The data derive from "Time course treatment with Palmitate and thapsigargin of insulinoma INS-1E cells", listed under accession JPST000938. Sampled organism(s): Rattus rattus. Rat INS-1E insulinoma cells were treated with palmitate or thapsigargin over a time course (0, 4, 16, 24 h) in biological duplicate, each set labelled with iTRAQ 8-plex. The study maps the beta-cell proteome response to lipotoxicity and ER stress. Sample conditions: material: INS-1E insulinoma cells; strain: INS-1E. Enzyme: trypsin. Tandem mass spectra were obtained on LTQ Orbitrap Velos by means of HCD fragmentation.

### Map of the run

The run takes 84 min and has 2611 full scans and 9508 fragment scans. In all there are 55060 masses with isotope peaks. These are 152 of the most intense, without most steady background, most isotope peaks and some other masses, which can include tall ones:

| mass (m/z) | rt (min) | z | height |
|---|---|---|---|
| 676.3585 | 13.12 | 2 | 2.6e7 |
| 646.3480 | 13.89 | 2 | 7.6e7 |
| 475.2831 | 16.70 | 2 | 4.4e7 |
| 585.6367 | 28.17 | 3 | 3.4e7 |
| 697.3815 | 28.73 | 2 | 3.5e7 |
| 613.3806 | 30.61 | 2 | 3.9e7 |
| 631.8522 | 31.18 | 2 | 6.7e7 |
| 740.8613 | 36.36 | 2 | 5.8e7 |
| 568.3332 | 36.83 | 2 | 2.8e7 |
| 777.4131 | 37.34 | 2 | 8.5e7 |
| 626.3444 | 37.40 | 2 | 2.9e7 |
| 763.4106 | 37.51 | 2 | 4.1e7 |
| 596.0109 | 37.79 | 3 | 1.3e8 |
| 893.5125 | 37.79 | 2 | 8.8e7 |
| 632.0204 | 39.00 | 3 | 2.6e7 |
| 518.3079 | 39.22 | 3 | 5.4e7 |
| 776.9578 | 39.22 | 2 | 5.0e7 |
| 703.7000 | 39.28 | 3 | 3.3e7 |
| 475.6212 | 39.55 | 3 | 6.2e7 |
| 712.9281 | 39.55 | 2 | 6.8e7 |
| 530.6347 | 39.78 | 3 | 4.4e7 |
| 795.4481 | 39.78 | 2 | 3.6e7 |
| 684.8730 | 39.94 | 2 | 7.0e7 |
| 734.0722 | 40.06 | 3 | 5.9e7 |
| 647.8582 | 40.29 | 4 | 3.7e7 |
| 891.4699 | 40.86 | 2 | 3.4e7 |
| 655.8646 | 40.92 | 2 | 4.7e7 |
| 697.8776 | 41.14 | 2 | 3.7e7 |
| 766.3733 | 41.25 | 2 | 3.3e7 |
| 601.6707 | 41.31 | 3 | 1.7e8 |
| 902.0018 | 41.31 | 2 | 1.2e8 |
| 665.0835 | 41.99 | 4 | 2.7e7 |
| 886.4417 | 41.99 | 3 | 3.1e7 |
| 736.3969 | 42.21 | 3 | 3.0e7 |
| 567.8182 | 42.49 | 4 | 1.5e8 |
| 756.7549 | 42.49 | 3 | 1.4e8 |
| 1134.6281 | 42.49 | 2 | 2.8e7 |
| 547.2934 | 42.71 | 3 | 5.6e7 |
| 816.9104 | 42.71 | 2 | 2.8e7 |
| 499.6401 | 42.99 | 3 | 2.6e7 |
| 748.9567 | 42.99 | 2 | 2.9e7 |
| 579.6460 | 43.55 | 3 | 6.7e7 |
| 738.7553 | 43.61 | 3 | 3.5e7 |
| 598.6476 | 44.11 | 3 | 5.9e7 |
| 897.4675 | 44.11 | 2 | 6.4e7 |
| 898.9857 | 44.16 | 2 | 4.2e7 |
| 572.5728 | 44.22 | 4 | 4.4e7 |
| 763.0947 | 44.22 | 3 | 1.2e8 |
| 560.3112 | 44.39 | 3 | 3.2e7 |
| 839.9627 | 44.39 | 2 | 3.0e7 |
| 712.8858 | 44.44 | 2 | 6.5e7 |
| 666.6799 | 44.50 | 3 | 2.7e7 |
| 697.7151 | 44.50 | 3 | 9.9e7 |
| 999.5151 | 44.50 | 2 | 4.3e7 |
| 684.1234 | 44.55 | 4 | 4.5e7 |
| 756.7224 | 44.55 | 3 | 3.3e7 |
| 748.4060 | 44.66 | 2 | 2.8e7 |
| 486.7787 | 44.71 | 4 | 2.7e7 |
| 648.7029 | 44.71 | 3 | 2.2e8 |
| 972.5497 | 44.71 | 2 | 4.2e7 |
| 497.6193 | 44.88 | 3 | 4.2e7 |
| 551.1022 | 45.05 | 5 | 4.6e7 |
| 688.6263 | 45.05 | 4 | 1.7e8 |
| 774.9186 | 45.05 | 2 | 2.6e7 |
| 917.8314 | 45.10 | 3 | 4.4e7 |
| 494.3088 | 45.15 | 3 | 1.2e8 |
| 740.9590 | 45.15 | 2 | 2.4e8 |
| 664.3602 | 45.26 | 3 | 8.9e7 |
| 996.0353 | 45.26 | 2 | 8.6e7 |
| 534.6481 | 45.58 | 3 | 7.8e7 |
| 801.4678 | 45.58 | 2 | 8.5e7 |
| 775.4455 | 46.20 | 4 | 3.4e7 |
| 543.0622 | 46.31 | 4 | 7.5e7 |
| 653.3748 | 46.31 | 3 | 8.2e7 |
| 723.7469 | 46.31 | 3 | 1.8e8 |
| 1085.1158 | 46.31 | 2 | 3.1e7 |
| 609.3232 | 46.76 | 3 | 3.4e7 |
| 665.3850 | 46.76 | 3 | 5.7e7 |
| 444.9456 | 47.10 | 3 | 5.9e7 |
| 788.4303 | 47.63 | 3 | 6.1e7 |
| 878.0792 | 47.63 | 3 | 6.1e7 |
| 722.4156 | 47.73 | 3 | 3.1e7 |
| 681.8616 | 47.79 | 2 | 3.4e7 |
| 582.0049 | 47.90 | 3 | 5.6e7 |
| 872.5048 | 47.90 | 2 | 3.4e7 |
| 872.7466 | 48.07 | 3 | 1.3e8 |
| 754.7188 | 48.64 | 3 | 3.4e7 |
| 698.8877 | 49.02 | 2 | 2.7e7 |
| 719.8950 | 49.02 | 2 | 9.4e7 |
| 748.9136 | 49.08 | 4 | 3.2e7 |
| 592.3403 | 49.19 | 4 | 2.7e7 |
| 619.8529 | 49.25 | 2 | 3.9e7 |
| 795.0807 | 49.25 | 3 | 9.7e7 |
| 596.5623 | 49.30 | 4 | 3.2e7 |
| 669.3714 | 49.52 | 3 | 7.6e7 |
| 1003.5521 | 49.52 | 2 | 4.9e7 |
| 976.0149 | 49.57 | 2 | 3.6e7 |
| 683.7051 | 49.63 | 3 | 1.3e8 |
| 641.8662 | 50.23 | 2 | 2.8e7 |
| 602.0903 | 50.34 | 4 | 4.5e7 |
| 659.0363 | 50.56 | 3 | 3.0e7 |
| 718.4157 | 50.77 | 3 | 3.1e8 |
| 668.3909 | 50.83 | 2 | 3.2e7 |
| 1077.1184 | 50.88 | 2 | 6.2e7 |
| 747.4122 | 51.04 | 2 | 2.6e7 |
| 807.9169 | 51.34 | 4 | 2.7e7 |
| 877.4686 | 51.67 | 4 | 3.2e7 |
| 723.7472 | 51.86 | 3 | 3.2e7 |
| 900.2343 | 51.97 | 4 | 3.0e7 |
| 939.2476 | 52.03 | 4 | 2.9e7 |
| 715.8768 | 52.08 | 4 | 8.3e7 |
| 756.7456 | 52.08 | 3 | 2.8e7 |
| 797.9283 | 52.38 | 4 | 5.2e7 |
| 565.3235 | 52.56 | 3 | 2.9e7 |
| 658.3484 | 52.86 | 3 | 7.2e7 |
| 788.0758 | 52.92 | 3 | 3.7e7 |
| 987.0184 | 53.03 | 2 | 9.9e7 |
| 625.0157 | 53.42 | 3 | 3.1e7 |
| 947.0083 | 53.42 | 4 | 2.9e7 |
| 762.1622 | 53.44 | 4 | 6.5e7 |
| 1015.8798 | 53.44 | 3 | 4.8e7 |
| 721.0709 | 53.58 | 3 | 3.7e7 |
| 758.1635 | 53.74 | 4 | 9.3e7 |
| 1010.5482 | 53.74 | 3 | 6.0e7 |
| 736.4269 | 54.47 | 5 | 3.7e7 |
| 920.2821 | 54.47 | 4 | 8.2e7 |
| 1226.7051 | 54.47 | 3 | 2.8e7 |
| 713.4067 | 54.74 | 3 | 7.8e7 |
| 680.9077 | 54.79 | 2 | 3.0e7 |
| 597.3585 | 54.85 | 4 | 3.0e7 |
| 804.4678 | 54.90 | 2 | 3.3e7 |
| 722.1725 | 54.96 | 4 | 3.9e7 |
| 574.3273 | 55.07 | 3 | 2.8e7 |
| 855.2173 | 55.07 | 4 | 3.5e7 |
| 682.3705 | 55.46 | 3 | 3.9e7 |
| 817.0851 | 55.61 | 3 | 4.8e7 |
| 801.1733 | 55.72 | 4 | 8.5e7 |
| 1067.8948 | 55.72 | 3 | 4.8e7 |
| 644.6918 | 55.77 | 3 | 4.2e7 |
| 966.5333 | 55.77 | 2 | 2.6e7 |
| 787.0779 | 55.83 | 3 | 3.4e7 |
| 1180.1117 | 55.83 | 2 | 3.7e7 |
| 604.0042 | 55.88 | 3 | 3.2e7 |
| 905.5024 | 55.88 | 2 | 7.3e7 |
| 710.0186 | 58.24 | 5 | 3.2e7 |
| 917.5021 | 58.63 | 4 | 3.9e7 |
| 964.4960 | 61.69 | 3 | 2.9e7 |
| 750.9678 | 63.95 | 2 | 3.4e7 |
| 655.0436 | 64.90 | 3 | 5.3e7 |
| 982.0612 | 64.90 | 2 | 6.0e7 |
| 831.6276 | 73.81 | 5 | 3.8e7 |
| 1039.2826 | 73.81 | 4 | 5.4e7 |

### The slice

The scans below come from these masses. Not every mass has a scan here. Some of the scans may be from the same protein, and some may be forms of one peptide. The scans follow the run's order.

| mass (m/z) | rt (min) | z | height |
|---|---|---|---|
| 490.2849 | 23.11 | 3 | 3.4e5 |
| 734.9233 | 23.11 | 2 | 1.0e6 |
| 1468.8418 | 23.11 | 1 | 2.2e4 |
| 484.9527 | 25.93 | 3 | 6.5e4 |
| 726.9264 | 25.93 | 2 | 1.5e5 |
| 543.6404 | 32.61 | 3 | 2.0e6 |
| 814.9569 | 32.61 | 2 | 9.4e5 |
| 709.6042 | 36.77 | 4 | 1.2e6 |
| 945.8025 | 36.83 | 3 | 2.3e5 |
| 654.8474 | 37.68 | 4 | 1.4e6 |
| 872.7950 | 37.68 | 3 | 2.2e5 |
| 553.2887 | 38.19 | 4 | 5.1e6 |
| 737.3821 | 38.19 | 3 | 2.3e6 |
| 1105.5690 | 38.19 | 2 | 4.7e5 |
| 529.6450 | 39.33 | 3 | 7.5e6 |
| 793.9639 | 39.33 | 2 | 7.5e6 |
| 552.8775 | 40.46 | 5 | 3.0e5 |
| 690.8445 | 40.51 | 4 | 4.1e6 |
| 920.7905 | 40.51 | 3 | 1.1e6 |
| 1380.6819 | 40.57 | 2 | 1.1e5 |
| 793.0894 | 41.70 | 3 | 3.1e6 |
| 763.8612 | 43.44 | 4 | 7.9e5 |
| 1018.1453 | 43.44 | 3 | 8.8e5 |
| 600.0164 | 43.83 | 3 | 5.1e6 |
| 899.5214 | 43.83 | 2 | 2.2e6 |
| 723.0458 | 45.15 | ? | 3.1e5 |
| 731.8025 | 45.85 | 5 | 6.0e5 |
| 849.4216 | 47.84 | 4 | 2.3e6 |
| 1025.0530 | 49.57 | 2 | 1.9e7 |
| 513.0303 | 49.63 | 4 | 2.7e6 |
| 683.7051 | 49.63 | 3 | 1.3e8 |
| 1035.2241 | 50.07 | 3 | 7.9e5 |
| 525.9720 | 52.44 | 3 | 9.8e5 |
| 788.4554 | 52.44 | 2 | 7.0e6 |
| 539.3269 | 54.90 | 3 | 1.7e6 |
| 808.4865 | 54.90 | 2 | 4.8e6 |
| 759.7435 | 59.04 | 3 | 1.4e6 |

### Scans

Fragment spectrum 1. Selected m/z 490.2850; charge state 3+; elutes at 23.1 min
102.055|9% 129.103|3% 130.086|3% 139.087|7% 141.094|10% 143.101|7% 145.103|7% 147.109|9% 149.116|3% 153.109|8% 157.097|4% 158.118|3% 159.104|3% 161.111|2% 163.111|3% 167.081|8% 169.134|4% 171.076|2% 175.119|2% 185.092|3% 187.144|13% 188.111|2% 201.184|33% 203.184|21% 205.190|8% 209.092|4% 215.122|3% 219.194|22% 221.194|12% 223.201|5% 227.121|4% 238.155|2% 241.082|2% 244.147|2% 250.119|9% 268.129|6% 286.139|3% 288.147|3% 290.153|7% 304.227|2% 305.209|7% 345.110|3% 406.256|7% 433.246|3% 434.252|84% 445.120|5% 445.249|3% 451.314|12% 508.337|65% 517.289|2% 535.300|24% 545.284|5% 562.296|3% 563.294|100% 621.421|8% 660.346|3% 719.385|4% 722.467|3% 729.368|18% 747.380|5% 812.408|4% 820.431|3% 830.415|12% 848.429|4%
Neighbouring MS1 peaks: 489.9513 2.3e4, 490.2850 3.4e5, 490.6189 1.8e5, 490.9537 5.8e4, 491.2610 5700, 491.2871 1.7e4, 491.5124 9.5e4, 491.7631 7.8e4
Annotated peaks:
| m/z | ion |
|---|---|
| 451.314 | y1 +K(+304.21) |
| 508.337 | y2 +G |
| 621.421 | y3 +L |
| 722.467 | y4 +T |
| 434.252 | b1 +(+304.21)-E |
| 563.294 | b2 +E |
| 660.346 | b3 +P |
| 747.380 | b4 +S |
| 848.429 | b5 +T |
| 545.284 | b2-H2O |
| 729.368 | b4-H2O |
| 830.415 | b5-H2O |
| 406.256 | a1 |
| 535.300 | a2 |
| 719.385 | a4 |
| 820.431 | a5 |
| 157.097 | PS-CO internal |
| 167.081 | PS-H2O internal |
| 185.092 | PS internal |
| 268.129 | PST-H2O internal |
| 286.139 | PST internal |
| 102.055 | imm(E) |
| 305.209 | whole tag |
Best hit: (+304.21)-EEPSTLGK(+304.21), firm

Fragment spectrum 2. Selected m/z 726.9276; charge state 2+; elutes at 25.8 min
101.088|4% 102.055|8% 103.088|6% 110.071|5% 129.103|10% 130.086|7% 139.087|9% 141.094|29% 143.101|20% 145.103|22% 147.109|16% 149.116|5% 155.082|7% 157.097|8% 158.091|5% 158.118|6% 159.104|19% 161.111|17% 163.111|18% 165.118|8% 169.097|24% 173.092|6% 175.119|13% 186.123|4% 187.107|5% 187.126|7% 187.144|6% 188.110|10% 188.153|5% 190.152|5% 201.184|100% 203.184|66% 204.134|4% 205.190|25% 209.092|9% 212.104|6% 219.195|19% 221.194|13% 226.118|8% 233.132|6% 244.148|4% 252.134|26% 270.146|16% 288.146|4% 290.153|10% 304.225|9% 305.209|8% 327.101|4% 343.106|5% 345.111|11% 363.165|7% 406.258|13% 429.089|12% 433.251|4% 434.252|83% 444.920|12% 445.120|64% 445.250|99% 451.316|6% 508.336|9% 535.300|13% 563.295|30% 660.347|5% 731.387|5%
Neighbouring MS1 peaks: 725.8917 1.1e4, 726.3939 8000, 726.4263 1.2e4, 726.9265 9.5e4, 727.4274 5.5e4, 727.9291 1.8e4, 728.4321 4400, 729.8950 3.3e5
Annotated peaks:
| m/z | ion |
|---|---|
| 451.316 | y1 +K(+304.21) |
| 508.336 | y2 +G |
| 434.252 | b1 +(+304.21)-E |
| 563.295 | b2 +E |
| 660.347 | b3 +P |
| 731.387 | b4 +A |
| 406.258 | a1 |
| 535.300 | a2 |
| 102.055 | imm(E) |
| 305.209 | whole tag |
Best hit: (+304.21)-EEPATLGK(+304.21), firm

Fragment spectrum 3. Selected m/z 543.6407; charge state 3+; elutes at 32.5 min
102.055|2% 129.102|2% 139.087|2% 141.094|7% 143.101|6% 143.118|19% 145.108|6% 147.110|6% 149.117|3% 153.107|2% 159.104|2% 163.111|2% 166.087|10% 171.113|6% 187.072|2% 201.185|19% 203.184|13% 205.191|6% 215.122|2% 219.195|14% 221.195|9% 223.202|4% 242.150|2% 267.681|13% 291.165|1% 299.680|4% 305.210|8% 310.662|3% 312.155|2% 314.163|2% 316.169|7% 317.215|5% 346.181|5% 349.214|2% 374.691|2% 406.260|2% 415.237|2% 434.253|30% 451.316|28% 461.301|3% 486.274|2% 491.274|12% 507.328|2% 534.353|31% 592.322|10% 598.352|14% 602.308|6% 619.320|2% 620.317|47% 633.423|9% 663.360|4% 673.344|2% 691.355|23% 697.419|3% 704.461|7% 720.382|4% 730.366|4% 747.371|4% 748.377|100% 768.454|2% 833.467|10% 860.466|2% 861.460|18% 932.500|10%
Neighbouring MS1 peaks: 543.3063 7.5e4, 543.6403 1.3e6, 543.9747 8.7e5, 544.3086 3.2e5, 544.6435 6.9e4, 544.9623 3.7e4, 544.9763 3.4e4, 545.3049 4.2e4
Annotated peaks:
| m/z | ion |
|---|---|
| 451.316 | y1 +K(+304.21) |
| 598.352 | y2 +M(+15.99) |
| 299.680 | y2^2 |
| 697.419 | y3 +V |
| 349.214 | y3^2 |
| 768.454 | y4 +A |
| 434.253 | b1 +(+304.21)-E |
| 491.274 | b2 +G |
| 620.317 | b3 +E |
| 691.355 | b4 +A |
| 748.377 | b5 +G |
| 861.460 | b6 +I |
| 932.500 | b7 +A |
| 534.353 | y2-CH4SO |
| 267.681 | y2-CH4SO^2 |
| 291.165 | y2-NH3^2 |
| 633.423 | y3-CH4SO |
| 317.215 | y3-CH4SO^2 |
| 704.461 | y4-CH4SO |
| 602.308 | b3-H2O |
| 673.344 | b4-H2O |
| 730.366 | b5-H2O |
| 406.260 | a1 |
| 592.322 | a3 |
| 663.360 | a4 |
| 720.382 | a5 |
| 833.467 | a6 |
| 143.118 | GI-CO internal |
| 171.113 | GI internal |
| 187.072 | GE internal |
| 242.150 | AGI internal |
| 102.055 | imm(E) |
| 305.210 | whole tag |
Best hit: (+304.21)-EGEAGIAVM(+15.99)K(+304.21), firm

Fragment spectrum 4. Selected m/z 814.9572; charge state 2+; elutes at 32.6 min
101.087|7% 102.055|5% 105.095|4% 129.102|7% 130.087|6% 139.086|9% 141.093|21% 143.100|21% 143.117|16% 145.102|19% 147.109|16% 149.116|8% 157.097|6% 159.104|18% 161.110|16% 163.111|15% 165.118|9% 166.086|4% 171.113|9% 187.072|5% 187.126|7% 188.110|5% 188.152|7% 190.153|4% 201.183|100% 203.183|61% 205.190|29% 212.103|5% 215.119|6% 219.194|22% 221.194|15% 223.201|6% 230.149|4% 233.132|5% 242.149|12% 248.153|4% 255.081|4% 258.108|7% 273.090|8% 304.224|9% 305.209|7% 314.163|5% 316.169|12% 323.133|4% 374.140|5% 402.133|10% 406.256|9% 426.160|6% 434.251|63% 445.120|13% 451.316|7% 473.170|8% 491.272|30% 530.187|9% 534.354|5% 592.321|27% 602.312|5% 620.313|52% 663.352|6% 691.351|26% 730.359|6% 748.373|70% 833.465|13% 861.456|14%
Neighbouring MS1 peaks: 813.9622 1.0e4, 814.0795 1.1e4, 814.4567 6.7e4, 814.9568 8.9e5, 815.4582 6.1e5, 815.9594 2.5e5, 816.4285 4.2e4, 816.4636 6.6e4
Same neutral mass as scan 3, at another charge and at about the same time. Shared peaks include that scan's b1, b2, b3, b4, b5, b6 and y1.
Annotated peaks:
| m/z | ion |
|---|---|
| 451.316 | y1 +K(+304.21) |
| 434.251 | b1 +(+304.21)-E |
| 491.272 | b2 +G |
| 620.313 | b3 +E |
| 691.351 | b4 +A |
| 748.373 | b5 +G |
| 861.456 | b6 +I |
| 534.354 | y2-CH4SO |
| 730.359 | b5-H2O |
| 406.256 | a1 |
| 592.321 | a3 |
| 663.352 | a4 |
| 833.465 | a6 |
| 242.149 | AGI internal |
| 258.108 | GEA internal |
| 102.055 | imm(E) |
| 305.209 | whole tag |
Best hit: (+304.21)-EGEAGIAVM(+15.99)K(+304.21), firm

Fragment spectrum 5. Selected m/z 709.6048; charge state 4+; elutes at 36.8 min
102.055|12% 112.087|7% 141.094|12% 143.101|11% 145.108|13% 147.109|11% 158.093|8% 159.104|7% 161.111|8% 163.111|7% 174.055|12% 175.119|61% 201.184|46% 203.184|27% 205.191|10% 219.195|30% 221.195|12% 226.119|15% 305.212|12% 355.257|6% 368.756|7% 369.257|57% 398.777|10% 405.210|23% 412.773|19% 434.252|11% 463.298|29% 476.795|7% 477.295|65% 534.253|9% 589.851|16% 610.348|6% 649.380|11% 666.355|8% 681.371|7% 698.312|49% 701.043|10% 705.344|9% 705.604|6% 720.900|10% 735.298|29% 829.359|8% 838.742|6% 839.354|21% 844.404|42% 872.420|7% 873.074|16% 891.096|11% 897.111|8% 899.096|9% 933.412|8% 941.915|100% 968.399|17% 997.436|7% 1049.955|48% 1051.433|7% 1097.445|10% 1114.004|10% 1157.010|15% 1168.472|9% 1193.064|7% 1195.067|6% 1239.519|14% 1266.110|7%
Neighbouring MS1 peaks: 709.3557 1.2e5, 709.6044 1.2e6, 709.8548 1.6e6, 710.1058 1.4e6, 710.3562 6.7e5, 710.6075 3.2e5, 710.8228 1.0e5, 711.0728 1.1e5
Annotated peaks:
| m/z | ion |
|---|---|
| 175.119 | y1 +R |
| 405.210 | y3 +TE |
| 534.253 | y4 +E |
| 839.354 | y6 +SW(+31.99) |
| 968.399 | y7 +E |
| 1097.445 | y8 +E |
| 1168.472 | y9 +A |
| 1239.519 | y10 +A |
| 698.312 | y11^2 +R |
| 829.359 | y13^2 +FD |
| 941.915 | y15^2 +PQ |
| 1049.955 | y17^2 +SE |
| 369.257 | b1^2 +(+304.21)-K(+304.21) |
| 412.773 | b2^2 +S |
| 477.295 | b3^2 +E |
| 589.851 | b5^2 +PQ |
| 720.900 | b7^2 +FD |
| 666.355 | b12^3 |
| 158.093 | y1-NH3 |
| 735.298 | y5-NH3 |
| 933.412 | y15-NH3^2 |
| 997.436 | y16-H2O^2 |
| 705.344 | precursor-NH3^4 |
| 226.119 | PQ internal |
| 102.055 | imm(E) |
| 112.087 | imm(R-NH3) |
| 305.212 | whole tag |
| 705.604 | precursor-NH3^4 isotope |
Best hit: (+304.21)-K(+304.21)SEPQFDRAAEESW(+31.99)ETER, good

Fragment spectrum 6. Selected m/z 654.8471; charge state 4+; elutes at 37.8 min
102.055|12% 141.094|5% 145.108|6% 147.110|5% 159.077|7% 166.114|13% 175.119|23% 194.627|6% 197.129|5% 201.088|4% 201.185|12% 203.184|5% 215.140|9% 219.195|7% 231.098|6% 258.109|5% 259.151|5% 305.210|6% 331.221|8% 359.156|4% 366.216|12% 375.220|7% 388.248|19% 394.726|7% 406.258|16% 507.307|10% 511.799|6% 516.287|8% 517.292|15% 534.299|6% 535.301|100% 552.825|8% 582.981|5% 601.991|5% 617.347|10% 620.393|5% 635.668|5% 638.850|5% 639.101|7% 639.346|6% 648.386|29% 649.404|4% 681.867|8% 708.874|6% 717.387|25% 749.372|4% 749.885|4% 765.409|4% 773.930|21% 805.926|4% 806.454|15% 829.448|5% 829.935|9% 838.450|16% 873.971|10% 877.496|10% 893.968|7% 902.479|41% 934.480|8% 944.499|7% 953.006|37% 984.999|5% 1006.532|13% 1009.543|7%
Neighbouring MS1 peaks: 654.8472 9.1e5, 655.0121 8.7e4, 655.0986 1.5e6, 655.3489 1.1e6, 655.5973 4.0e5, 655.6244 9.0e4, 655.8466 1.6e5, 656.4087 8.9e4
Annotated peaks:
| m/z | ion |
|---|---|
| 175.119 | y1 +R |
| 331.221 | y2 +R |
| 166.114 | y2^2 |
| 749.372 | y9^2 |
| 805.926 | y10^2 +I |
| 934.480 | y13^2 +GAE |
| 984.999 | y14^2 +T |
| 406.258 | b1 +(+304.21)-T |
| 535.301 | b2 +E |
| 648.386 | b3 +I |
| 806.454 | b5 +TG |
| 877.496 | b6 +A |
| 1006.532 | b7 +E |
| 717.387 | y9-CH4SO^2 |
| 773.930 | y10-CH4SO^2 |
| 902.479 | y13-CH4SO^2 |
| 953.006 | y14-CH4SO^2 |
| 517.292 | b2-H2O |
| 507.307 | a2 |
| 620.393 | a3 |
| 638.850 | precursor-CH4SO^4 |
| 258.109 | GAE internal |
| 359.156 | TGAE internal |
| 102.055 | imm(E) |
| 305.210 | whole tag |
| 639.101 | precursor-CH4SO^4 isotope |
| 639.346 | precursor-CH4SO^4 2nd isotope |
| 749.885 | y9^2 isotope |
Best hit: (+304.21)-TEITGAEIAEEM(+15.99)EK(+304.21)ERR, firm

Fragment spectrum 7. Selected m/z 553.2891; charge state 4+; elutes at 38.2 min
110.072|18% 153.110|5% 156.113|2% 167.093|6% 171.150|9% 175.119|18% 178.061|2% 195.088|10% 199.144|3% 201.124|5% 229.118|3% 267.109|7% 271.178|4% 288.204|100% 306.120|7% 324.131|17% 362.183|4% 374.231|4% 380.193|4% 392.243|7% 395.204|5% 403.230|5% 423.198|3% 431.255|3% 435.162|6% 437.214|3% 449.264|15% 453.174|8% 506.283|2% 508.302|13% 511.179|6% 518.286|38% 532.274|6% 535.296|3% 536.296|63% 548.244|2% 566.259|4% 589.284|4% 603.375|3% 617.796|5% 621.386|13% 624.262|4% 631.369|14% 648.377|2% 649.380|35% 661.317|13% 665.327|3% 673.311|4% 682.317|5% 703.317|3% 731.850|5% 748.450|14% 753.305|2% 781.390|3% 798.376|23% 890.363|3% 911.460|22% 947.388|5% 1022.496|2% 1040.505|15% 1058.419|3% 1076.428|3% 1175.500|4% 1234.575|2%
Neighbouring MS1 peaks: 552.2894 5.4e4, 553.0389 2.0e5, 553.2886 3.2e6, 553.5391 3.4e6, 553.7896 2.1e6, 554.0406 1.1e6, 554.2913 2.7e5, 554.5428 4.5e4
Annotated peaks:
| m/z | ion |
|---|---|
| 175.119 | y1 +R |
| 288.204 | y2 +I |
| 403.230 | y3 +D |
| 532.274 | y4 +E |
| 661.317 | y5 +E |
| 798.376 | y6 +H |
| 911.460 | y7 +L |
| 1040.505 | y8 +E |
| 589.284 | y9^2 +H |
| 1234.575 | y10 +G |
| 617.796 | y10^2 |
| 682.317 | y11^2 +E |
| 731.850 | y12^2 +V |
| 781.390 | y13^2 +V |
| 392.243 | b1 +(+304.21)-S |
| 449.264 | b2 +G |
| 536.296 | b3 +S |
| 649.380 | b4 +I |
| 748.450 | b5 +V |
| 271.178 | y2-NH3 |
| 1022.496 | y8-H2O |
| 673.311 | y11-H2O^2 |
| 431.255 | b2-H2O |
| 518.286 | b3-H2O |
| 631.369 | b4-H2O |
| 508.302 | a3 |
| 621.386 | a4 |
| 167.093 | GH-CO internal |
| 171.150 | VV-CO internal |
| 195.088 | GH internal |
| 199.144 | VV internal |
| 201.124 | SI internal |
| 229.118 | VE internal |
| 267.109 | HE internal |
| 306.120 | EGH-H2O internal |
| 324.131 | EGH internal |
| 362.183 | HEL-H2O internal |
| 380.193 | HEL internal |
| 423.198 | VEGH internal |
| 437.214 | GHEL internal |
| 453.174 | EGHE internal |
| 511.179 | HEED internal |
| 110.072 | imm(H) |
Best hit: (+304.21)-SGSIVVEGHELHEEDIR, firm

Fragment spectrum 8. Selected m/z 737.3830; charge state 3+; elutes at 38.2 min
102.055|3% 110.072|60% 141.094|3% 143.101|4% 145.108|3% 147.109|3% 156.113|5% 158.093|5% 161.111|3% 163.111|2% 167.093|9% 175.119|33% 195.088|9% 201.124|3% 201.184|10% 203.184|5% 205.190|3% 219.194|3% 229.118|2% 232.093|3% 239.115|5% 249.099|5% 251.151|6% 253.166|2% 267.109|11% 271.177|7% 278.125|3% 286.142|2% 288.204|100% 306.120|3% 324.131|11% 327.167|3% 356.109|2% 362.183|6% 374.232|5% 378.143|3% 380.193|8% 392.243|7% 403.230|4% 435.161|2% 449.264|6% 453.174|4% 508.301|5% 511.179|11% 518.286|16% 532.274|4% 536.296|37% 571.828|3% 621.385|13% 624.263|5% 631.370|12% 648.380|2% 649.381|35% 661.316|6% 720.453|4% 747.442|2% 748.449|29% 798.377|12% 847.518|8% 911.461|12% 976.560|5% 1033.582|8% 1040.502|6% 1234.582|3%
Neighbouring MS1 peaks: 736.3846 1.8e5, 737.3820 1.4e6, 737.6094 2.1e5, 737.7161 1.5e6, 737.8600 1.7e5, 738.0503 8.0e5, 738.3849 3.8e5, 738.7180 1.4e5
The same neutral mass as scan 7, at another charge and at about the same time. Recurring here: scan 7's y2, y3, y4, y5, y6, y7, y8 and y10.
Annotated peaks:
| m/z | ion |
|---|---|
| 175.119 | y1 +R |
| 288.204 | y2 +I |
| 403.230 | y3 +D |
| 532.274 | y4 +E |
| 661.316 | y5 +E |
| 798.377 | y6 +H |
| 911.461 | y7 +L |
| 1040.502 | y8 +E |
| 1234.582 | y10 +GH |
| 392.243 | b1 +(+304.21)-S |
| 449.264 | b2 +G |
| 536.296 | b3 +S |
| 649.381 | b4 +I |
| 748.449 | b5 +V |
| 847.518 | b6 +V |
| 976.560 | b7 +E |
| 1033.582 | b8 +G |
| 158.093 | y1-NH3 |
| 271.177 | y2-NH3 |
| 518.286 | b3-H2O |
| 631.370 | b4-H2O |
| 508.301 | a3 |
| 621.385 | a4 |
| 720.453 | a5 |
| 167.093 | GH-CO internal |
| 195.088 | GH internal |
| 201.124 | SI internal |
| 229.118 | VE internal |
| 239.115 | HE-CO internal |
| 249.099 | HE-H2O internal |
| 251.151 | LH internal |
| 267.109 | HE internal |
| 286.142 | VEG internal |
| 306.120 | EGH-H2O internal |
| 324.131 | EGH internal |
| 362.183 | HEL-H2O internal |
| 380.193 | HEL internal |
| 453.174 | EGHE internal |
| 511.179 | HEED internal |
| 102.055 | imm(E) |
| 110.072 | imm(H) |
Best hit: (+304.21)-SGSIVVEGHELHEEDIR, firm

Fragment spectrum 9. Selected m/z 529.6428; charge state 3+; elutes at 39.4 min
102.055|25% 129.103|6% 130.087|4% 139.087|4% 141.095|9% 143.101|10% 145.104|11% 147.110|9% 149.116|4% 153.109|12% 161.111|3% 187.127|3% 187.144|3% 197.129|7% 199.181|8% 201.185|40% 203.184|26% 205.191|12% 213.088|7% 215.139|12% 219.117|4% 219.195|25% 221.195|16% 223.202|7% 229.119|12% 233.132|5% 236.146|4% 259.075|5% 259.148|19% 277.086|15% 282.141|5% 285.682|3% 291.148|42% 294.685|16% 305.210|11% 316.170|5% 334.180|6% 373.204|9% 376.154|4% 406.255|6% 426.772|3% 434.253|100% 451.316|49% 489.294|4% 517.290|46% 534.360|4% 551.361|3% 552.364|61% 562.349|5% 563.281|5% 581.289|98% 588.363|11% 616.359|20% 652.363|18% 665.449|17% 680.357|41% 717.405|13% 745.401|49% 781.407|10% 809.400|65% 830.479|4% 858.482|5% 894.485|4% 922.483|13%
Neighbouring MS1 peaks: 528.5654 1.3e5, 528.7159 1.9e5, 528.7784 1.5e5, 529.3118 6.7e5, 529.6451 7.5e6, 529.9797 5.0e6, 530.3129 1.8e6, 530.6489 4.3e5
Annotated peaks:
| m/z | ion |
|---|---|
| 451.316 | y1 +K(+304.21) |
| 552.364 | y2 +T |
| 665.449 | y3 +I |
| 434.253 | b1 +(+304.21)-E |
| 581.289 | b2 +M(+15.99) |
| 680.357 | b3 +V |
| 809.400 | b4 +E |
| 922.483 | b5 +I |
| 534.360 | y2-H2O |
| 517.290 | b2-CH4SO |
| 563.281 | b2-H2O |
| 616.359 | b3-CH4SO |
| 745.401 | b4-CH4SO |
| 858.482 | b5-CH4SO |
| 406.255 | a1 |
| 652.363 | a3 |
| 781.407 | a4 |
| 894.485 | a5 |
| 187.144 | IT-CO internal |
| 197.129 | IT-H2O internal |
| 215.139 | IT internal |
| 229.119 | VE internal |
| 376.154 | M(+15.99)VE internal |
| 102.055 | imm(E) |
| 305.210 | whole tag |
Best hit: (+304.21)-EM(+15.99)VEIITK(+304.21), good

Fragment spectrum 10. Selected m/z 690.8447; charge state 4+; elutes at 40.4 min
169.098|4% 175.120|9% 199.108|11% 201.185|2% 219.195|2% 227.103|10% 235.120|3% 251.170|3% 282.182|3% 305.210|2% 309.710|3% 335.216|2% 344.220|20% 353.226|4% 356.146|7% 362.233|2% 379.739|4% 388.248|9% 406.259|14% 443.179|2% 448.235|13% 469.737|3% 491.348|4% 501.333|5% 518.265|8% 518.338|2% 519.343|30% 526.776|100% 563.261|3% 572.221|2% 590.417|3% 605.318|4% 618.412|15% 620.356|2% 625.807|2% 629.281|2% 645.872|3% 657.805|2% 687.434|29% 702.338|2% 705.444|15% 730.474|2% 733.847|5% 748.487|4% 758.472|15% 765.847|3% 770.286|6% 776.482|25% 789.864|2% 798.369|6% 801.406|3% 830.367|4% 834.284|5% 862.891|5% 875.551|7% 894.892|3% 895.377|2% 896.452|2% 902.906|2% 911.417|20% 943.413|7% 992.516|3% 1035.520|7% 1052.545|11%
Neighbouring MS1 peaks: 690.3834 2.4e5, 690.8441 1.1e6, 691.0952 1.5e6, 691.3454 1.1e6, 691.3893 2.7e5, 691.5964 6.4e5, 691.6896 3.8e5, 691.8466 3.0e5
Annotated peaks:
| m/z | ion |
|---|---|
| 175.120 | y1 +R |
| 448.235 | y3 +C(+57.02)I |
| 563.261 | y4 +D |
| 1052.545 | y8 |
| 526.776 | y8^2 |
| 657.805 | y10^2 +M(+15.99)D |
| 765.847 | y12^2 +SE |
| 830.367 | y13^2 +E |
| 894.892 | y14^2 +E |
| 943.413 | y15^2 +P |
| 629.281 | y15^3 |
| 406.259 | b1 +(+304.21)-T |
| 519.343 | b2 +L |
| 618.412 | b3 +V |
| 705.444 | b4 +S |
| 776.482 | b5 +A |
| 875.551 | b6 +V |
| 702.338 | y5-NH3 |
| 801.406 | y6-NH3 |
| 469.737 | y7-NH3^2 |
| 1035.520 | y8-NH3 |
| 518.265 | y8-NH3^2 |
| 625.807 | y10-CH4SO^2 |
| 733.847 | y12-CH4SO^2 |
| 798.369 | y13-CH4SO^2 |
| 862.891 | y14-CH4SO^2 |
| 911.417 | y15-CH4SO^2 |
| 501.333 | b2-H2O |
| 687.434 | b4-H2O |
| 758.472 | b5-H2O |
| 491.348 | a2 |
| 590.417 | a3 |
| 748.487 | a5 |
| 199.108 | PE-CO internal |
| 227.103 | PE internal |
| 235.120 | PH internal |
| 356.146 | PEE internal |
| 443.179 | PEES internal |
| 572.221 | PEESE internal |
| 605.318 | PHVRD internal |
| 305.210 | whole tag |
Best hit: (+304.21)-TLVSAVPEESEM(+15.99)DPHVRDC(+57.02)IR, firm

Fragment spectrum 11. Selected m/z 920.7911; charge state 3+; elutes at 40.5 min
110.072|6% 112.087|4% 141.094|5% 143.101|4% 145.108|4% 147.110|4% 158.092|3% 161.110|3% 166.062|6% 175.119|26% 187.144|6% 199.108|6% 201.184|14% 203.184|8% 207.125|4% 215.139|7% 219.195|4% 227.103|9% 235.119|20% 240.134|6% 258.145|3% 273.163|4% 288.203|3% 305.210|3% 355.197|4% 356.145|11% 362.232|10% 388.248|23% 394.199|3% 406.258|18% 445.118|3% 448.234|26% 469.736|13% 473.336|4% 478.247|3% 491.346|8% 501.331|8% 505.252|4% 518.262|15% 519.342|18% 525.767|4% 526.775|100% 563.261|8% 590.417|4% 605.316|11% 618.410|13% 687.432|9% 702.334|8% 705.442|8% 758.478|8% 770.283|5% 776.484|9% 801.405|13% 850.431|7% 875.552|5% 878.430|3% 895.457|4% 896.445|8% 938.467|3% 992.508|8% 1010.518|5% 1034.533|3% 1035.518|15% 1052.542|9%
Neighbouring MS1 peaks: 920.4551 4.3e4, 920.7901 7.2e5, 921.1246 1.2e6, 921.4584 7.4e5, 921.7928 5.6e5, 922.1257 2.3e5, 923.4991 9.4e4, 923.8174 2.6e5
The same neutral mass as scan 10, at another charge and at about the same time. The peaks in common include that scan's b4, b5, b6, y1, y3, y4, y8 and y8^2.
Annotated peaks:
| m/z | ion |
|---|---|
| 175.119 | y1 +R |
| 288.203 | y2 +I |
| 448.234 | y3 +C(+57.02) |
| 563.261 | y4 +D |
| 478.247 | y7^2 +HVR |
| 1052.542 | y8 +P |
| 526.775 | y8^2 |
| 406.258 | b1 +(+304.21)-T |
| 519.342 | b2 +L |
| 618.410 | b3 +V |
| 705.442 | b4 +S |
| 776.484 | b5 +A |
| 875.552 | b6 +V |
| 158.092 | y1-NH3 |
| 702.334 | y5-NH3 |
| 801.405 | y6-NH3 |
| 938.467 | y7-NH3 |
| 469.736 | y7-NH3^2 |
| 1034.533 | y8-H2O |
| 1035.518 | y8-NH3 |
| 518.262 | y8-NH3^2 |
| 501.331 | b2-H2O |
| 687.432 | b4-H2O |
| 758.478 | b5-H2O |
| 491.346 | a2 |
| 590.417 | a3 |
| 199.108 | PE-CO internal |
| 207.125 | PH-CO internal |
| 227.103 | PE internal |
| 235.119 | PH internal |
| 240.134 | VSA-H2O internal |
| 258.145 | VSA internal |
| 355.197 | SAVP internal |
| 356.145 | PEE internal |
| 605.316 | PHVRD internal |
| 110.072 | imm(H) |
| 112.087 | imm(R-NH3) |
| 305.210 | whole tag |
Best hit: (+304.21)-TLVSAVPEESEM(+15.99)DPHVRDC(+57.02)IR, firm

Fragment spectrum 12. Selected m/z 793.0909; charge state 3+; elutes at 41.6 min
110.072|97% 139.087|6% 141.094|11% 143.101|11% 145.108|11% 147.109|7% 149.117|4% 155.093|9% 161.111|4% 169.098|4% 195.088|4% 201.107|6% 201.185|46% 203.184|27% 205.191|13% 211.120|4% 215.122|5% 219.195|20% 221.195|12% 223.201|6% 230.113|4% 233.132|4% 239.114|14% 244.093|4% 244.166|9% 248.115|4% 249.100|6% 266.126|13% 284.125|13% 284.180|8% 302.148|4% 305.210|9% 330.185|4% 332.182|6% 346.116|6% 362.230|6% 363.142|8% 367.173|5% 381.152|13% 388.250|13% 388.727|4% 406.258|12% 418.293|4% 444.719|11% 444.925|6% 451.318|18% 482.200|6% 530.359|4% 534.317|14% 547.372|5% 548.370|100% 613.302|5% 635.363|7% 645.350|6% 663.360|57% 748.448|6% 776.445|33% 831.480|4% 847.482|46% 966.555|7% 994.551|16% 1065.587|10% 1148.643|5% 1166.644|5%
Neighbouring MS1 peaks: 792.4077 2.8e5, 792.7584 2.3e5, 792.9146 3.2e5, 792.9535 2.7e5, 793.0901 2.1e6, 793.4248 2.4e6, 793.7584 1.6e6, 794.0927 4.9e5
Annotated peaks:
| m/z | ion |
|---|---|
| 451.318 | y1 +K(+304.21) |
| 548.370 | y2 +P |
| 831.480 | y5 +PAD |
| 406.258 | b1 +(+304.21)-T |
| 534.317 | b2 +Q |
| 663.360 | b3 +E |
| 776.445 | b4 +L |
| 847.482 | b5 +A |
| 994.551 | b6 +F |
| 1065.587 | b7 +A |
| 1166.644 | b8 +T |
| 530.359 | y2-H2O |
| 645.350 | b3-H2O |
| 635.363 | a3 |
| 748.448 | a4 |
| 966.555 | a6 |
| 169.098 | PA internal |
| 211.120 | TH-CO internal |
| 239.114 | TH internal |
| 244.093 | QD internal |
| 266.126 | HQ internal |
| 284.125 | DPA internal |
| 367.173 | THQ internal |
| 381.152 | HQD internal |
| 482.200 | THQD internal |
| 110.072 | imm(H) |
| 305.210 | whole tag |
Best hit: (+304.21)-TQELAFATHQDPADPK(+304.21), firm

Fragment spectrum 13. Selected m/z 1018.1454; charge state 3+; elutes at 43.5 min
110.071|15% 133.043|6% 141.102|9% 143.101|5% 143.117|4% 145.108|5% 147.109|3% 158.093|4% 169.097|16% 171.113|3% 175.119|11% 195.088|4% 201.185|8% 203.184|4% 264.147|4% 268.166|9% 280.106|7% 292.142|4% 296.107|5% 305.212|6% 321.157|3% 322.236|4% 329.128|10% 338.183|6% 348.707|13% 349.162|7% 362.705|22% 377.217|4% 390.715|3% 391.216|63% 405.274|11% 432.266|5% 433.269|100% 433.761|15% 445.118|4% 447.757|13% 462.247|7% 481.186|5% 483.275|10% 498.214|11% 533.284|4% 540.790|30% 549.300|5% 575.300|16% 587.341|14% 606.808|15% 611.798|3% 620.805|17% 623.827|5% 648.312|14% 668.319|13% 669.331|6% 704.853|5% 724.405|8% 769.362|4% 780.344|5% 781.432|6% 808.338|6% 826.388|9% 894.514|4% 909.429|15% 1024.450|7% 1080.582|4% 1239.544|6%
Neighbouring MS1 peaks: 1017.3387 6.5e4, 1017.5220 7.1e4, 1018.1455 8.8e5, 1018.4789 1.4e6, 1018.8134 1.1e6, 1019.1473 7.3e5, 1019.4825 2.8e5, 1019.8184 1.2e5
Annotated peaks:
| m/z | ion |
|---|---|
| 175.119 | y1 +R |
| 338.183 | y2 +Y |
| 498.214 | y3 +C(+57.02) |
| 668.319 | y5 +GI |
| 769.362 | y6 +T |
| 826.388 | y7 +G |
| 433.269 | b1 +(+304.21)-Q |
| 587.341 | b3 +PG |
| 724.405 | b4 +H |
| 362.705 | b4^2 |
| 781.432 | b5 +G |
| 391.216 | b5^2 |
| 894.514 | b6 +I |
| 447.757 | b6^2 |
| 483.275 | b7^2 +A |
| 1080.582 | b8 +D |
| 540.790 | b8^2 |
| 620.805 | b9^2 +C(+57.02) |
| 669.331 | b10^2 +P |
| 704.853 | b11^2 +A |
| 158.093 | y1-NH3 |
| 321.157 | y2-NH3 |
| 481.186 | y3-NH3 |
| 909.429 | y8-CH4SO |
| 1024.450 | y9-CH4SO |
| 1239.544 | y11-CH4SO |
| 611.798 | b9-H2O^2 |
| 405.274 | a1 |
| 141.102 | PA-CO internal |
| 143.117 | GI-CO internal |
| 169.097 | PA internal |
| 171.113 | GI internal |
| 195.088 | GH internal |
| 268.166 | PAV internal |
| 292.142 | PGH internal |
| 329.128 | C(+57.02)PA internal |
| 349.162 | PGHG internal |
| 462.247 | PGHGI internal |
| 533.284 | PGHGIA internal |
| 110.071 | imm(H) |
| 133.043 | imm(C(cam)) |
| 305.212 | whole tag |
Best hit: (+304.21)-QPGHGIADC(+57.02)PAVLESQDM(+15.99)GTGIC(+57.02)YR, firm

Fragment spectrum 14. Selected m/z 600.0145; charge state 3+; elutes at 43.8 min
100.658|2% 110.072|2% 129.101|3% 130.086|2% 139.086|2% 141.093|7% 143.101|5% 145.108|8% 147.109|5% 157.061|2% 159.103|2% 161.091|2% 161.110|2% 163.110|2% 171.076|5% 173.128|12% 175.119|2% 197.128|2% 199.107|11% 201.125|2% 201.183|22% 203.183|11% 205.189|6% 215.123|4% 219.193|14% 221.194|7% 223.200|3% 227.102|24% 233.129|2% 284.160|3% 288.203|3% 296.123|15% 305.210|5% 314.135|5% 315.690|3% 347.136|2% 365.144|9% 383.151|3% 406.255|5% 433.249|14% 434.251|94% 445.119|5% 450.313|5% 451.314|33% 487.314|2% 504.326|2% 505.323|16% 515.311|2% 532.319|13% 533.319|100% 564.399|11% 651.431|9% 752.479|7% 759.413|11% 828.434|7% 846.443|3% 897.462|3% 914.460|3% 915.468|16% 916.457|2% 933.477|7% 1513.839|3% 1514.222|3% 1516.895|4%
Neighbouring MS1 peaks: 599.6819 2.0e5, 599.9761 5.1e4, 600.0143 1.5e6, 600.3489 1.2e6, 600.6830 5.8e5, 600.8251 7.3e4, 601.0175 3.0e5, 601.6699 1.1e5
Annotated peaks:
| m/z | ion |
|---|---|
| 451.314 | y1 +K(+304.21) |
| 564.399 | y2 +L |
| 651.431 | y3 +S |
| 752.479 | y4 +T |
| 434.251 | b1 +(+304.21)-E |
| 533.319 | b2 +V |
| 759.413 | b4 +PE |
| 846.443 | b5 +S |
| 933.477 | b6 +S |
| 515.311 | b2-H2O |
| 828.434 | b5-H2O |
| 915.468 | b6-H2O |
| 406.255 | a1 |
| 505.323 | a2 |
| 173.128 | SL-CO internal |
| 197.128 | VP internal |
| 199.107 | PE-CO internal |
| 201.125 | SL internal |
| 227.102 | PE internal |
| 296.123 | PES-H2O internal |
| 314.135 | PES internal |
| 305.210 | whole tag |
| 916.457 | b6-H2O isotope |
Best hit: (+304.21)-EVPESSLTSLK(+304.21), firm

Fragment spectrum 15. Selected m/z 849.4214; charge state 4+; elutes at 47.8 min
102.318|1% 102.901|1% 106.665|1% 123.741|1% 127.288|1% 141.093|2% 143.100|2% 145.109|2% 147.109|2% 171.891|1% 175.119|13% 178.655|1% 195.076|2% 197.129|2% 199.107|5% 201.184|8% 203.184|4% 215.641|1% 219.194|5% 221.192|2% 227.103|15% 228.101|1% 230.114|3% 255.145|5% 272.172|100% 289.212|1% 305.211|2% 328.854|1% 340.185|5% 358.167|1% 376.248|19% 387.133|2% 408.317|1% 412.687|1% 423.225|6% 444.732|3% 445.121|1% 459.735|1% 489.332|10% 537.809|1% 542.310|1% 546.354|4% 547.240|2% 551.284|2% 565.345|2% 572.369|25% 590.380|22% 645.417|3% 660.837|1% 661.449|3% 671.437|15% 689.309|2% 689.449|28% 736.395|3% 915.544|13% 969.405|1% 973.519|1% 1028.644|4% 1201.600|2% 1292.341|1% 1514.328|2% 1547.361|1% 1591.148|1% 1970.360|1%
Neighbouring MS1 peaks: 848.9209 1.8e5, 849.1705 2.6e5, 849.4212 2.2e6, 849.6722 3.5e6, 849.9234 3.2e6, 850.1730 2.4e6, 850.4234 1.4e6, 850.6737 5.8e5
Annotated peaks:
| m/z | ion |
|---|---|
| 175.119 | y1 +R |
| 272.172 | y2 +P |
| 689.309 | y6 |
| 376.248 | b1 +(+304.21)-A |
| 489.332 | b2 +L |
| 590.380 | b3 +T |
| 689.449 | b4 +V |
| 915.544 | b6 +PE |
| 1028.644 | b7 +L |
| 255.145 | y2-NH3 |
| 572.369 | b3-H2O |
| 671.437 | b4-H2O |
| 661.449 | a4 |
| 197.129 | VP internal |
| 199.107 | PE-CO internal |
| 227.103 | PE internal |
| 230.114 | TQ internal |
| 340.185 | PEL internal |
| 358.167 | TQQ internal |
| 305.211 | whole tag |
| 228.101 | PE internal isotope |
Best hit: (+304.21)-ALTVPELTQQMFDSK(+304.21)NM(+15.99)M(+15.99)AAC(+57.02)DPR, speculative; (+304.21)-ALTVPELTQQM(+15.99)FDSK(+304.21)NMM(+15.99)AAC(+57.02)DPR, speculative; (+304.21)-ALTVPELTQQM(+15.99)FDSK(+304.21)NM(+15.99)MAAC(+57.02)DPR, speculative

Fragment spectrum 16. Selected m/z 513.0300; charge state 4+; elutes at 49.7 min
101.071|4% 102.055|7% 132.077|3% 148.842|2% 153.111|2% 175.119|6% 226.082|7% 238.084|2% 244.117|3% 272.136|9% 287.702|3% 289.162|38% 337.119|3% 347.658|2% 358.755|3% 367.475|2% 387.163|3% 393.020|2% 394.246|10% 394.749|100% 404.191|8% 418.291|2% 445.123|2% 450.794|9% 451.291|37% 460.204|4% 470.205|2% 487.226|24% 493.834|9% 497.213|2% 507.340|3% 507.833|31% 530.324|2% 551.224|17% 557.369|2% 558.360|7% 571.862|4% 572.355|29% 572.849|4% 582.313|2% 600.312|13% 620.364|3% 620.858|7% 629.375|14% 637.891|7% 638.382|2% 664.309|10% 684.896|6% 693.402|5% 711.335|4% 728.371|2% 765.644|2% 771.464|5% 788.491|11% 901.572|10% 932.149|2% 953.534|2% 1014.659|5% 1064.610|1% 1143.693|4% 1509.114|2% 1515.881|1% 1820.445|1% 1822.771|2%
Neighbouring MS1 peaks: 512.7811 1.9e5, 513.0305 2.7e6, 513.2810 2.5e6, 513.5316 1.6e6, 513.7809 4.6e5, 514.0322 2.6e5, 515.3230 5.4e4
Annotated peaks:
| m/z | ion |
|---|---|
| 175.119 | y1 +R |
| 289.162 | y2 +N |
| 404.191 | y3 +D |
| 551.224 | y4 +M(+15.99) |
| 664.309 | y5 +L |
| 418.291 | b1 +(+304.21)-I |
| 287.702 | b2^2 +R |
| 788.491 | b4 +VD |
| 394.749 | b4^2 |
| 901.572 | b5 +I |
| 451.291 | b5^2 |
| 1014.659 | b6 +L |
| 507.833 | b6^2 |
| 1143.693 | b7 +E |
| 572.355 | b7^2 |
| 629.375 | b8^2 +N |
| 693.402 | b9^2 +Q |
| 272.136 | y2-NH3 |
| 387.163 | y3-NH3 |
| 487.226 | y4-CH4SO |
| 600.312 | y5-CH4SO |
| 728.371 | y6-CH4SO |
| 557.369 | b2-NH3 |
| 771.464 | b4-NH3 |
| 620.364 | b8-H2O^2 |
| 620.858 | b8-NH3^2 |
| 684.896 | b9-NH3^2 |
| 101.071 | imm(Q) |
| 102.055 | imm(E) |
| 572.849 | b7^2 isotope |
Best hit: (+304.21)-IRVDILENQLM(+15.99)DNR, firm

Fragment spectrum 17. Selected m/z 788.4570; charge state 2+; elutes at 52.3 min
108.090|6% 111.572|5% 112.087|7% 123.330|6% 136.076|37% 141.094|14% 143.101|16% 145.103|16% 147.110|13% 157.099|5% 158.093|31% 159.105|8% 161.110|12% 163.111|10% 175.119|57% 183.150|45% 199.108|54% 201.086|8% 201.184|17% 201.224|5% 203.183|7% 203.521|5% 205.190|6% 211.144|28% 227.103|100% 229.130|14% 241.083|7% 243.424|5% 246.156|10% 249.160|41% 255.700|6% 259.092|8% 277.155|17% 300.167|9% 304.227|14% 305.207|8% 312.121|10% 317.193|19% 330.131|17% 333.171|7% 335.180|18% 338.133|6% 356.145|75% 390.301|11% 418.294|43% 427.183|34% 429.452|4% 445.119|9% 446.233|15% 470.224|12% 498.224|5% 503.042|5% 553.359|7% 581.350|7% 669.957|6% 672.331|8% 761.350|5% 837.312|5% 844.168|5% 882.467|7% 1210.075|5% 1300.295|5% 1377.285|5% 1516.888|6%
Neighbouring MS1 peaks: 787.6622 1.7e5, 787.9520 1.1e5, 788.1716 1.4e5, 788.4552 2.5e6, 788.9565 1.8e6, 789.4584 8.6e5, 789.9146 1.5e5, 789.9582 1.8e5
Annotated peaks:
| m/z | ion |
|---|---|
| 175.119 | y1 +R |
| 246.156 | y2 +A |
| 317.193 | y3 +A |
| 446.233 | y4 +E |
| 672.331 | y6 +PE |
| 882.467 | y8 +PL |
| 418.294 | b1 +(+304.21)-I |
| 158.093 | y1-NH3 |
| 229.130 | y2-NH3 |
| 300.167 | y3-NH3 |
| 390.301 | a1 |
| 553.359 | a2 |
| 312.121 | EEA-H2O internal |
| 330.131 | EEA internal |
| 338.133 | PEE-H2O internal |
| 356.145 | PEE internal |
| 427.183 | PEEA internal |
| 498.224 | PEEAA internal |
| 112.087 | imm(R-NH3) |
| 136.076 | imm(Y) |
| 305.207 | whole tag |
Best hit: (+304.21)-IYIPLPEEAAR, firm

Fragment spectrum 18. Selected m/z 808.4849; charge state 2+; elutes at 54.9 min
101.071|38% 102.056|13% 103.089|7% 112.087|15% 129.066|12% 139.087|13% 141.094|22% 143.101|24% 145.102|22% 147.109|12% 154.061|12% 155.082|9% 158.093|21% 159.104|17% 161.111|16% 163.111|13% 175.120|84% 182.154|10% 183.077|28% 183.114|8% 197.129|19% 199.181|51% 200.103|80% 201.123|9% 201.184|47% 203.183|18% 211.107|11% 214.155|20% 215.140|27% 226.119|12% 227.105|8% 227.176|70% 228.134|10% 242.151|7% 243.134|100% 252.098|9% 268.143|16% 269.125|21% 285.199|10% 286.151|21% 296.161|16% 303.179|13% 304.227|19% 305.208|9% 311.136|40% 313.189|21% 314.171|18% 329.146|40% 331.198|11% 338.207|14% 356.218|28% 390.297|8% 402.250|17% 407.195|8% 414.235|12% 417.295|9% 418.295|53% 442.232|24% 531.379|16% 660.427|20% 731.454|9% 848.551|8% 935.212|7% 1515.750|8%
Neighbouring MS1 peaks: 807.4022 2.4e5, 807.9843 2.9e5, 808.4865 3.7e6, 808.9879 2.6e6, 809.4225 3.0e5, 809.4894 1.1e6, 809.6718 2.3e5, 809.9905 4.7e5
Annotated peaks:
| m/z | ion |
|---|---|
| 175.120 | y1 +R |
| 303.179 | y2 +Q |
| 402.250 | y3 +V |
| 418.295 | b1 +(+304.21)-L |
| 531.379 | b2 +L |
| 660.427 | b3 +E |
| 731.454 | b4 +A |
| 158.093 | y1-NH3 |
| 286.151 | y2-NH3 |
| 314.171 | y5-NH3^2 |
| 390.297 | a1 |
| 311.136 | EAQ-H2O internal |
| 313.189 | AQI internal |
| 329.146 | EAQ internal |
| 338.207 | ILE-H2O internal |
| 356.218 | ILE internal |
| 442.232 | LEAQ internal |
| 101.071 | imm(Q) |
| 102.056 | imm(E) |
| 112.087 | imm(R-NH3) |
| 305.208 | whole tag |
Best hit: (+304.21)-LLEAQILEVQR, firm

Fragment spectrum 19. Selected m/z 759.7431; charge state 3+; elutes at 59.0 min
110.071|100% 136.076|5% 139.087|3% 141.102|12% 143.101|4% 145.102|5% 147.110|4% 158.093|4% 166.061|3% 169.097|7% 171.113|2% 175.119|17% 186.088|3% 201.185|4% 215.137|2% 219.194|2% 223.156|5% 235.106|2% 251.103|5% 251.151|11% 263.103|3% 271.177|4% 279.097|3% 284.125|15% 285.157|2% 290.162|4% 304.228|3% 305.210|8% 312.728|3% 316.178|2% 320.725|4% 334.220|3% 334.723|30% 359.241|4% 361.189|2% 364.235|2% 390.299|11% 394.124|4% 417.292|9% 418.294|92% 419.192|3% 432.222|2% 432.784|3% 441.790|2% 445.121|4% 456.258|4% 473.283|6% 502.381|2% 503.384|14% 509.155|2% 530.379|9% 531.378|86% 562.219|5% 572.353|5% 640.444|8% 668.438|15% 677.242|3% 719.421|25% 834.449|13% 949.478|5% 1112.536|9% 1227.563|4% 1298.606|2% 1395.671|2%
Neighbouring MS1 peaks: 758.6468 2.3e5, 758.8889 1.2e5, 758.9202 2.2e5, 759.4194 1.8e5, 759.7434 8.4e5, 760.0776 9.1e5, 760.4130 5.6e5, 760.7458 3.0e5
Annotated peaks:
| m/z | ion |
|---|---|
| 175.119 | y1 +R |
| 359.241 | y3 +AI |
| 473.283 | y4 +N |
| 572.353 | y5 +V |
| 719.421 | y6 +F |
| 834.449 | y7 +D |
| 949.478 | y8 +D |
| 1112.536 | y9 +Y |
| 1227.563 | y10 +D |
| 1298.606 | y11 +A |
| 1395.671 | y12 +P |
| 418.294 | b1 +(+304.21)-L |
| 531.378 | b2 +I |
| 668.438 | b3 +H |
| 334.723 | b3^2 |
| 441.790 | b5^2 +LT |
| 158.093 | y1-NH3 |
| 271.177 | y2-NH3 |
| 456.258 | y4-NH3 |
| 432.784 | b5-H2O^2 |
| 390.299 | a1 |
| 503.384 | a2 |
| 640.444 | a3 |
| 141.102 | PA-CO internal |
| 169.097 | PA internal |
| 186.088 | NA internal |
| 215.137 | LT internal |
| 223.156 | IH-CO internal |
| 235.106 | DF-CO internal |
| 251.103 | DY-CO internal |
| 251.151 | IH internal |
| 263.103 | DF internal |
| 279.097 | DY internal |
| 284.125 | PAD internal |
| 285.157 | VNA internal |
| 361.189 | FVN internal |
| 364.235 | IHL internal |
| 394.124 | DYD internal |
| 432.222 | FVNA internal |
| 509.155 | DYDD internal |
| 562.219 | PADYD internal |
| 677.242 | PADYDD internal |
| 110.071 | imm(H) |
| 136.076 | imm(Y) |
| 305.210 | whole tag |
Best hit: (+304.21)-LIHLTPADYDDFVNAIR, firm

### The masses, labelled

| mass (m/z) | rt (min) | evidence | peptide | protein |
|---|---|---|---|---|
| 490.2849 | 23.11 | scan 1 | (+304.21)-EEPSTLGK(+304.21) | Mki67 |
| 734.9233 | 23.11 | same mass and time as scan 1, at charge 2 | (+304.21)-EEPSTLGK(+304.21) | Mki67 |
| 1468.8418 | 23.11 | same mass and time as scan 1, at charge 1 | (+304.21)-EEPSTLGK(+304.21) | Mki67 |
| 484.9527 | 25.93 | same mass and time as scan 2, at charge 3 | (+304.21)-EEPATLGK(+304.21) | Mki67 |
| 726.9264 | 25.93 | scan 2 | (+304.21)-EEPATLGK(+304.21) | Mki67 |
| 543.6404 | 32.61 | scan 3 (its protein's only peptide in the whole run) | (+304.21)-EGEAGIAVM(+15.99)K(+304.21) | Eci1 (rests on one peptide) |
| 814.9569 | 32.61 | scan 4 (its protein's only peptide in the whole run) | (+304.21)-EGEAGIAVM(+15.99)K(+304.21) | Eci1 (rests on one peptide) |
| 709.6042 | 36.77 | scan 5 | (+304.21)-K(+304.21)SEPQFDRAAEESW(+31.99)ETER | Mki67 |
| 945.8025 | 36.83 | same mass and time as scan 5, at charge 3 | (+304.21)-K(+304.21)SEPQFDRAAEESW(+31.99)ETER | Mki67 |
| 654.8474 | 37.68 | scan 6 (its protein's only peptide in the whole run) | (+304.21)-TEITGAEIAEEM(+15.99)EK(+304.21)ERR | Asap1 (rests on one peptide) |
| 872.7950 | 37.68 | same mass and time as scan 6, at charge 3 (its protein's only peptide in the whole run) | (+304.21)-TEITGAEIAEEM(+15.99)EK(+304.21)ERR | Asap1 (rests on one peptide) |
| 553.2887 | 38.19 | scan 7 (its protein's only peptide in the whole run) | (+304.21)-SGSIVVEGHELHEEDIR | Iars1 (rests on one peptide) |
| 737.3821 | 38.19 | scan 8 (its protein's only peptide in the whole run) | (+304.21)-SGSIVVEGHELHEEDIR | Iars1 (rests on one peptide) |
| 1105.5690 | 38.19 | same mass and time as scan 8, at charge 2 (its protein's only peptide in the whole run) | (+304.21)-SGSIVVEGHELHEEDIR | Iars1 (rests on one peptide) |
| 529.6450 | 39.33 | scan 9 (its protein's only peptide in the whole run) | (+304.21)-EM(+15.99)VEIITK(+304.21) | Pmpca (rests on one peptide) |
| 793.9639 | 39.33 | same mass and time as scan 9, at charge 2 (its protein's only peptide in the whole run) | (+304.21)-EM(+15.99)VEIITK(+304.21) | Pmpca (rests on one peptide) |
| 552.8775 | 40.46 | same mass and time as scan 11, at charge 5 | (+304.21)-TLVSAVPEESEM(+15.99)DPHVRDC(+57.02)IR | Dock7 |
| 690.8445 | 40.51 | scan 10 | (+304.21)-TLVSAVPEESEM(+15.99)DPHVRDC(+57.02)IR | Dock7 |
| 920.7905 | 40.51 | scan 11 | (+304.21)-TLVSAVPEESEM(+15.99)DPHVRDC(+57.02)IR | Dock7 |
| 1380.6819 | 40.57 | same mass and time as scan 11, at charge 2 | (+304.21)-TLVSAVPEESEM(+15.99)DPHVRDC(+57.02)IR | Dock7 |
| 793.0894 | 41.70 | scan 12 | (+304.21)-TQELAFATHQDPADPK(+304.21) | Dock7 |
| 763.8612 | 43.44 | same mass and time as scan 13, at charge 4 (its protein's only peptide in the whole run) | (+304.21)-QPGHGIADC(+57.02)PAVLESQDM(+15.99)GTGIC(+57.02)YR | Zcchc9 (rests on one peptide) |
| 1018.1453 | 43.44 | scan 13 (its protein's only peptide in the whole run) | (+304.21)-QPGHGIADC(+57.02)PAVLESQDM(+15.99)GTGIC(+57.02)YR | Zcchc9 (rests on one peptide) |
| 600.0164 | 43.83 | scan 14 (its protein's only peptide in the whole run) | (+304.21)-EVPESSLTSLK(+304.21) | Aen (rests on one peptide) |
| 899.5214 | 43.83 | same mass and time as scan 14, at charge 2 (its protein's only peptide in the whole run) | (+304.21)-EVPESSLTSLK(+304.21) | Aen (rests on one peptide) |
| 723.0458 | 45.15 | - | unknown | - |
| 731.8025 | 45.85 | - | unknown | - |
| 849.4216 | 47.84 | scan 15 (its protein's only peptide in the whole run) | (+304.21)-ALTVPELTQQMFDSK(+304.21)NM(+15.99)M(+15.99)AAC(+57.02)DPR (site uncertain) | Tubb2b (or a close relative) (rests on one peptide) |
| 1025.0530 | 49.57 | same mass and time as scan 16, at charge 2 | (+304.21)-IRVDILENQLM(+15.99)DNR | Gstm7 |
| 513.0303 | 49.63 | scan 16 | (+304.21)-IRVDILENQLM(+15.99)DNR | Gstm7 |
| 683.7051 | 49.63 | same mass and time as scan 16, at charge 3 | (+304.21)-IRVDILENQLM(+15.99)DNR | Gstm7 |
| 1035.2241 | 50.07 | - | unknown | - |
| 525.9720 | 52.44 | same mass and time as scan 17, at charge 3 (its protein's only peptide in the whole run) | (+304.21)-IYIPLPEEAAR | Vps4a (rests on one peptide) |
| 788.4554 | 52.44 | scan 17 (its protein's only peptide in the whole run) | (+304.21)-IYIPLPEEAAR | Vps4a (rests on one peptide) |
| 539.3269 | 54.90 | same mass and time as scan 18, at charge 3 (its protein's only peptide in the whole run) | (+304.21)-LLEAQILEVQR | Gcc2 (rests on one peptide) |
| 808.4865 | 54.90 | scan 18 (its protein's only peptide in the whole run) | (+304.21)-LLEAQILEVQR | Gcc2 (rests on one peptide) |
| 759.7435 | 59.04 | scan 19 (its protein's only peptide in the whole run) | (+304.21)-LIHLTPADYDDFVNAIR | Zswim8 (rests on one peptide) |

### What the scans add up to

- Scans 1, 2 and 5: 3 peptides of Marker of proliferation Ki-67 (Mki67, A0ABK0LEZ5, Rattus norvegicus). These scans cover residues 248-265, 1143-1150 and 1264-1271 of its 2999 residues.
- Scans 10, 11 and 12: 2 peptides of Dedicator of cytokinesis 7 (Dock7, A0A8I6ACL2, Rattus norvegicus). These scans cover residues 98-118 and 1995-2010 of its 2131 residues.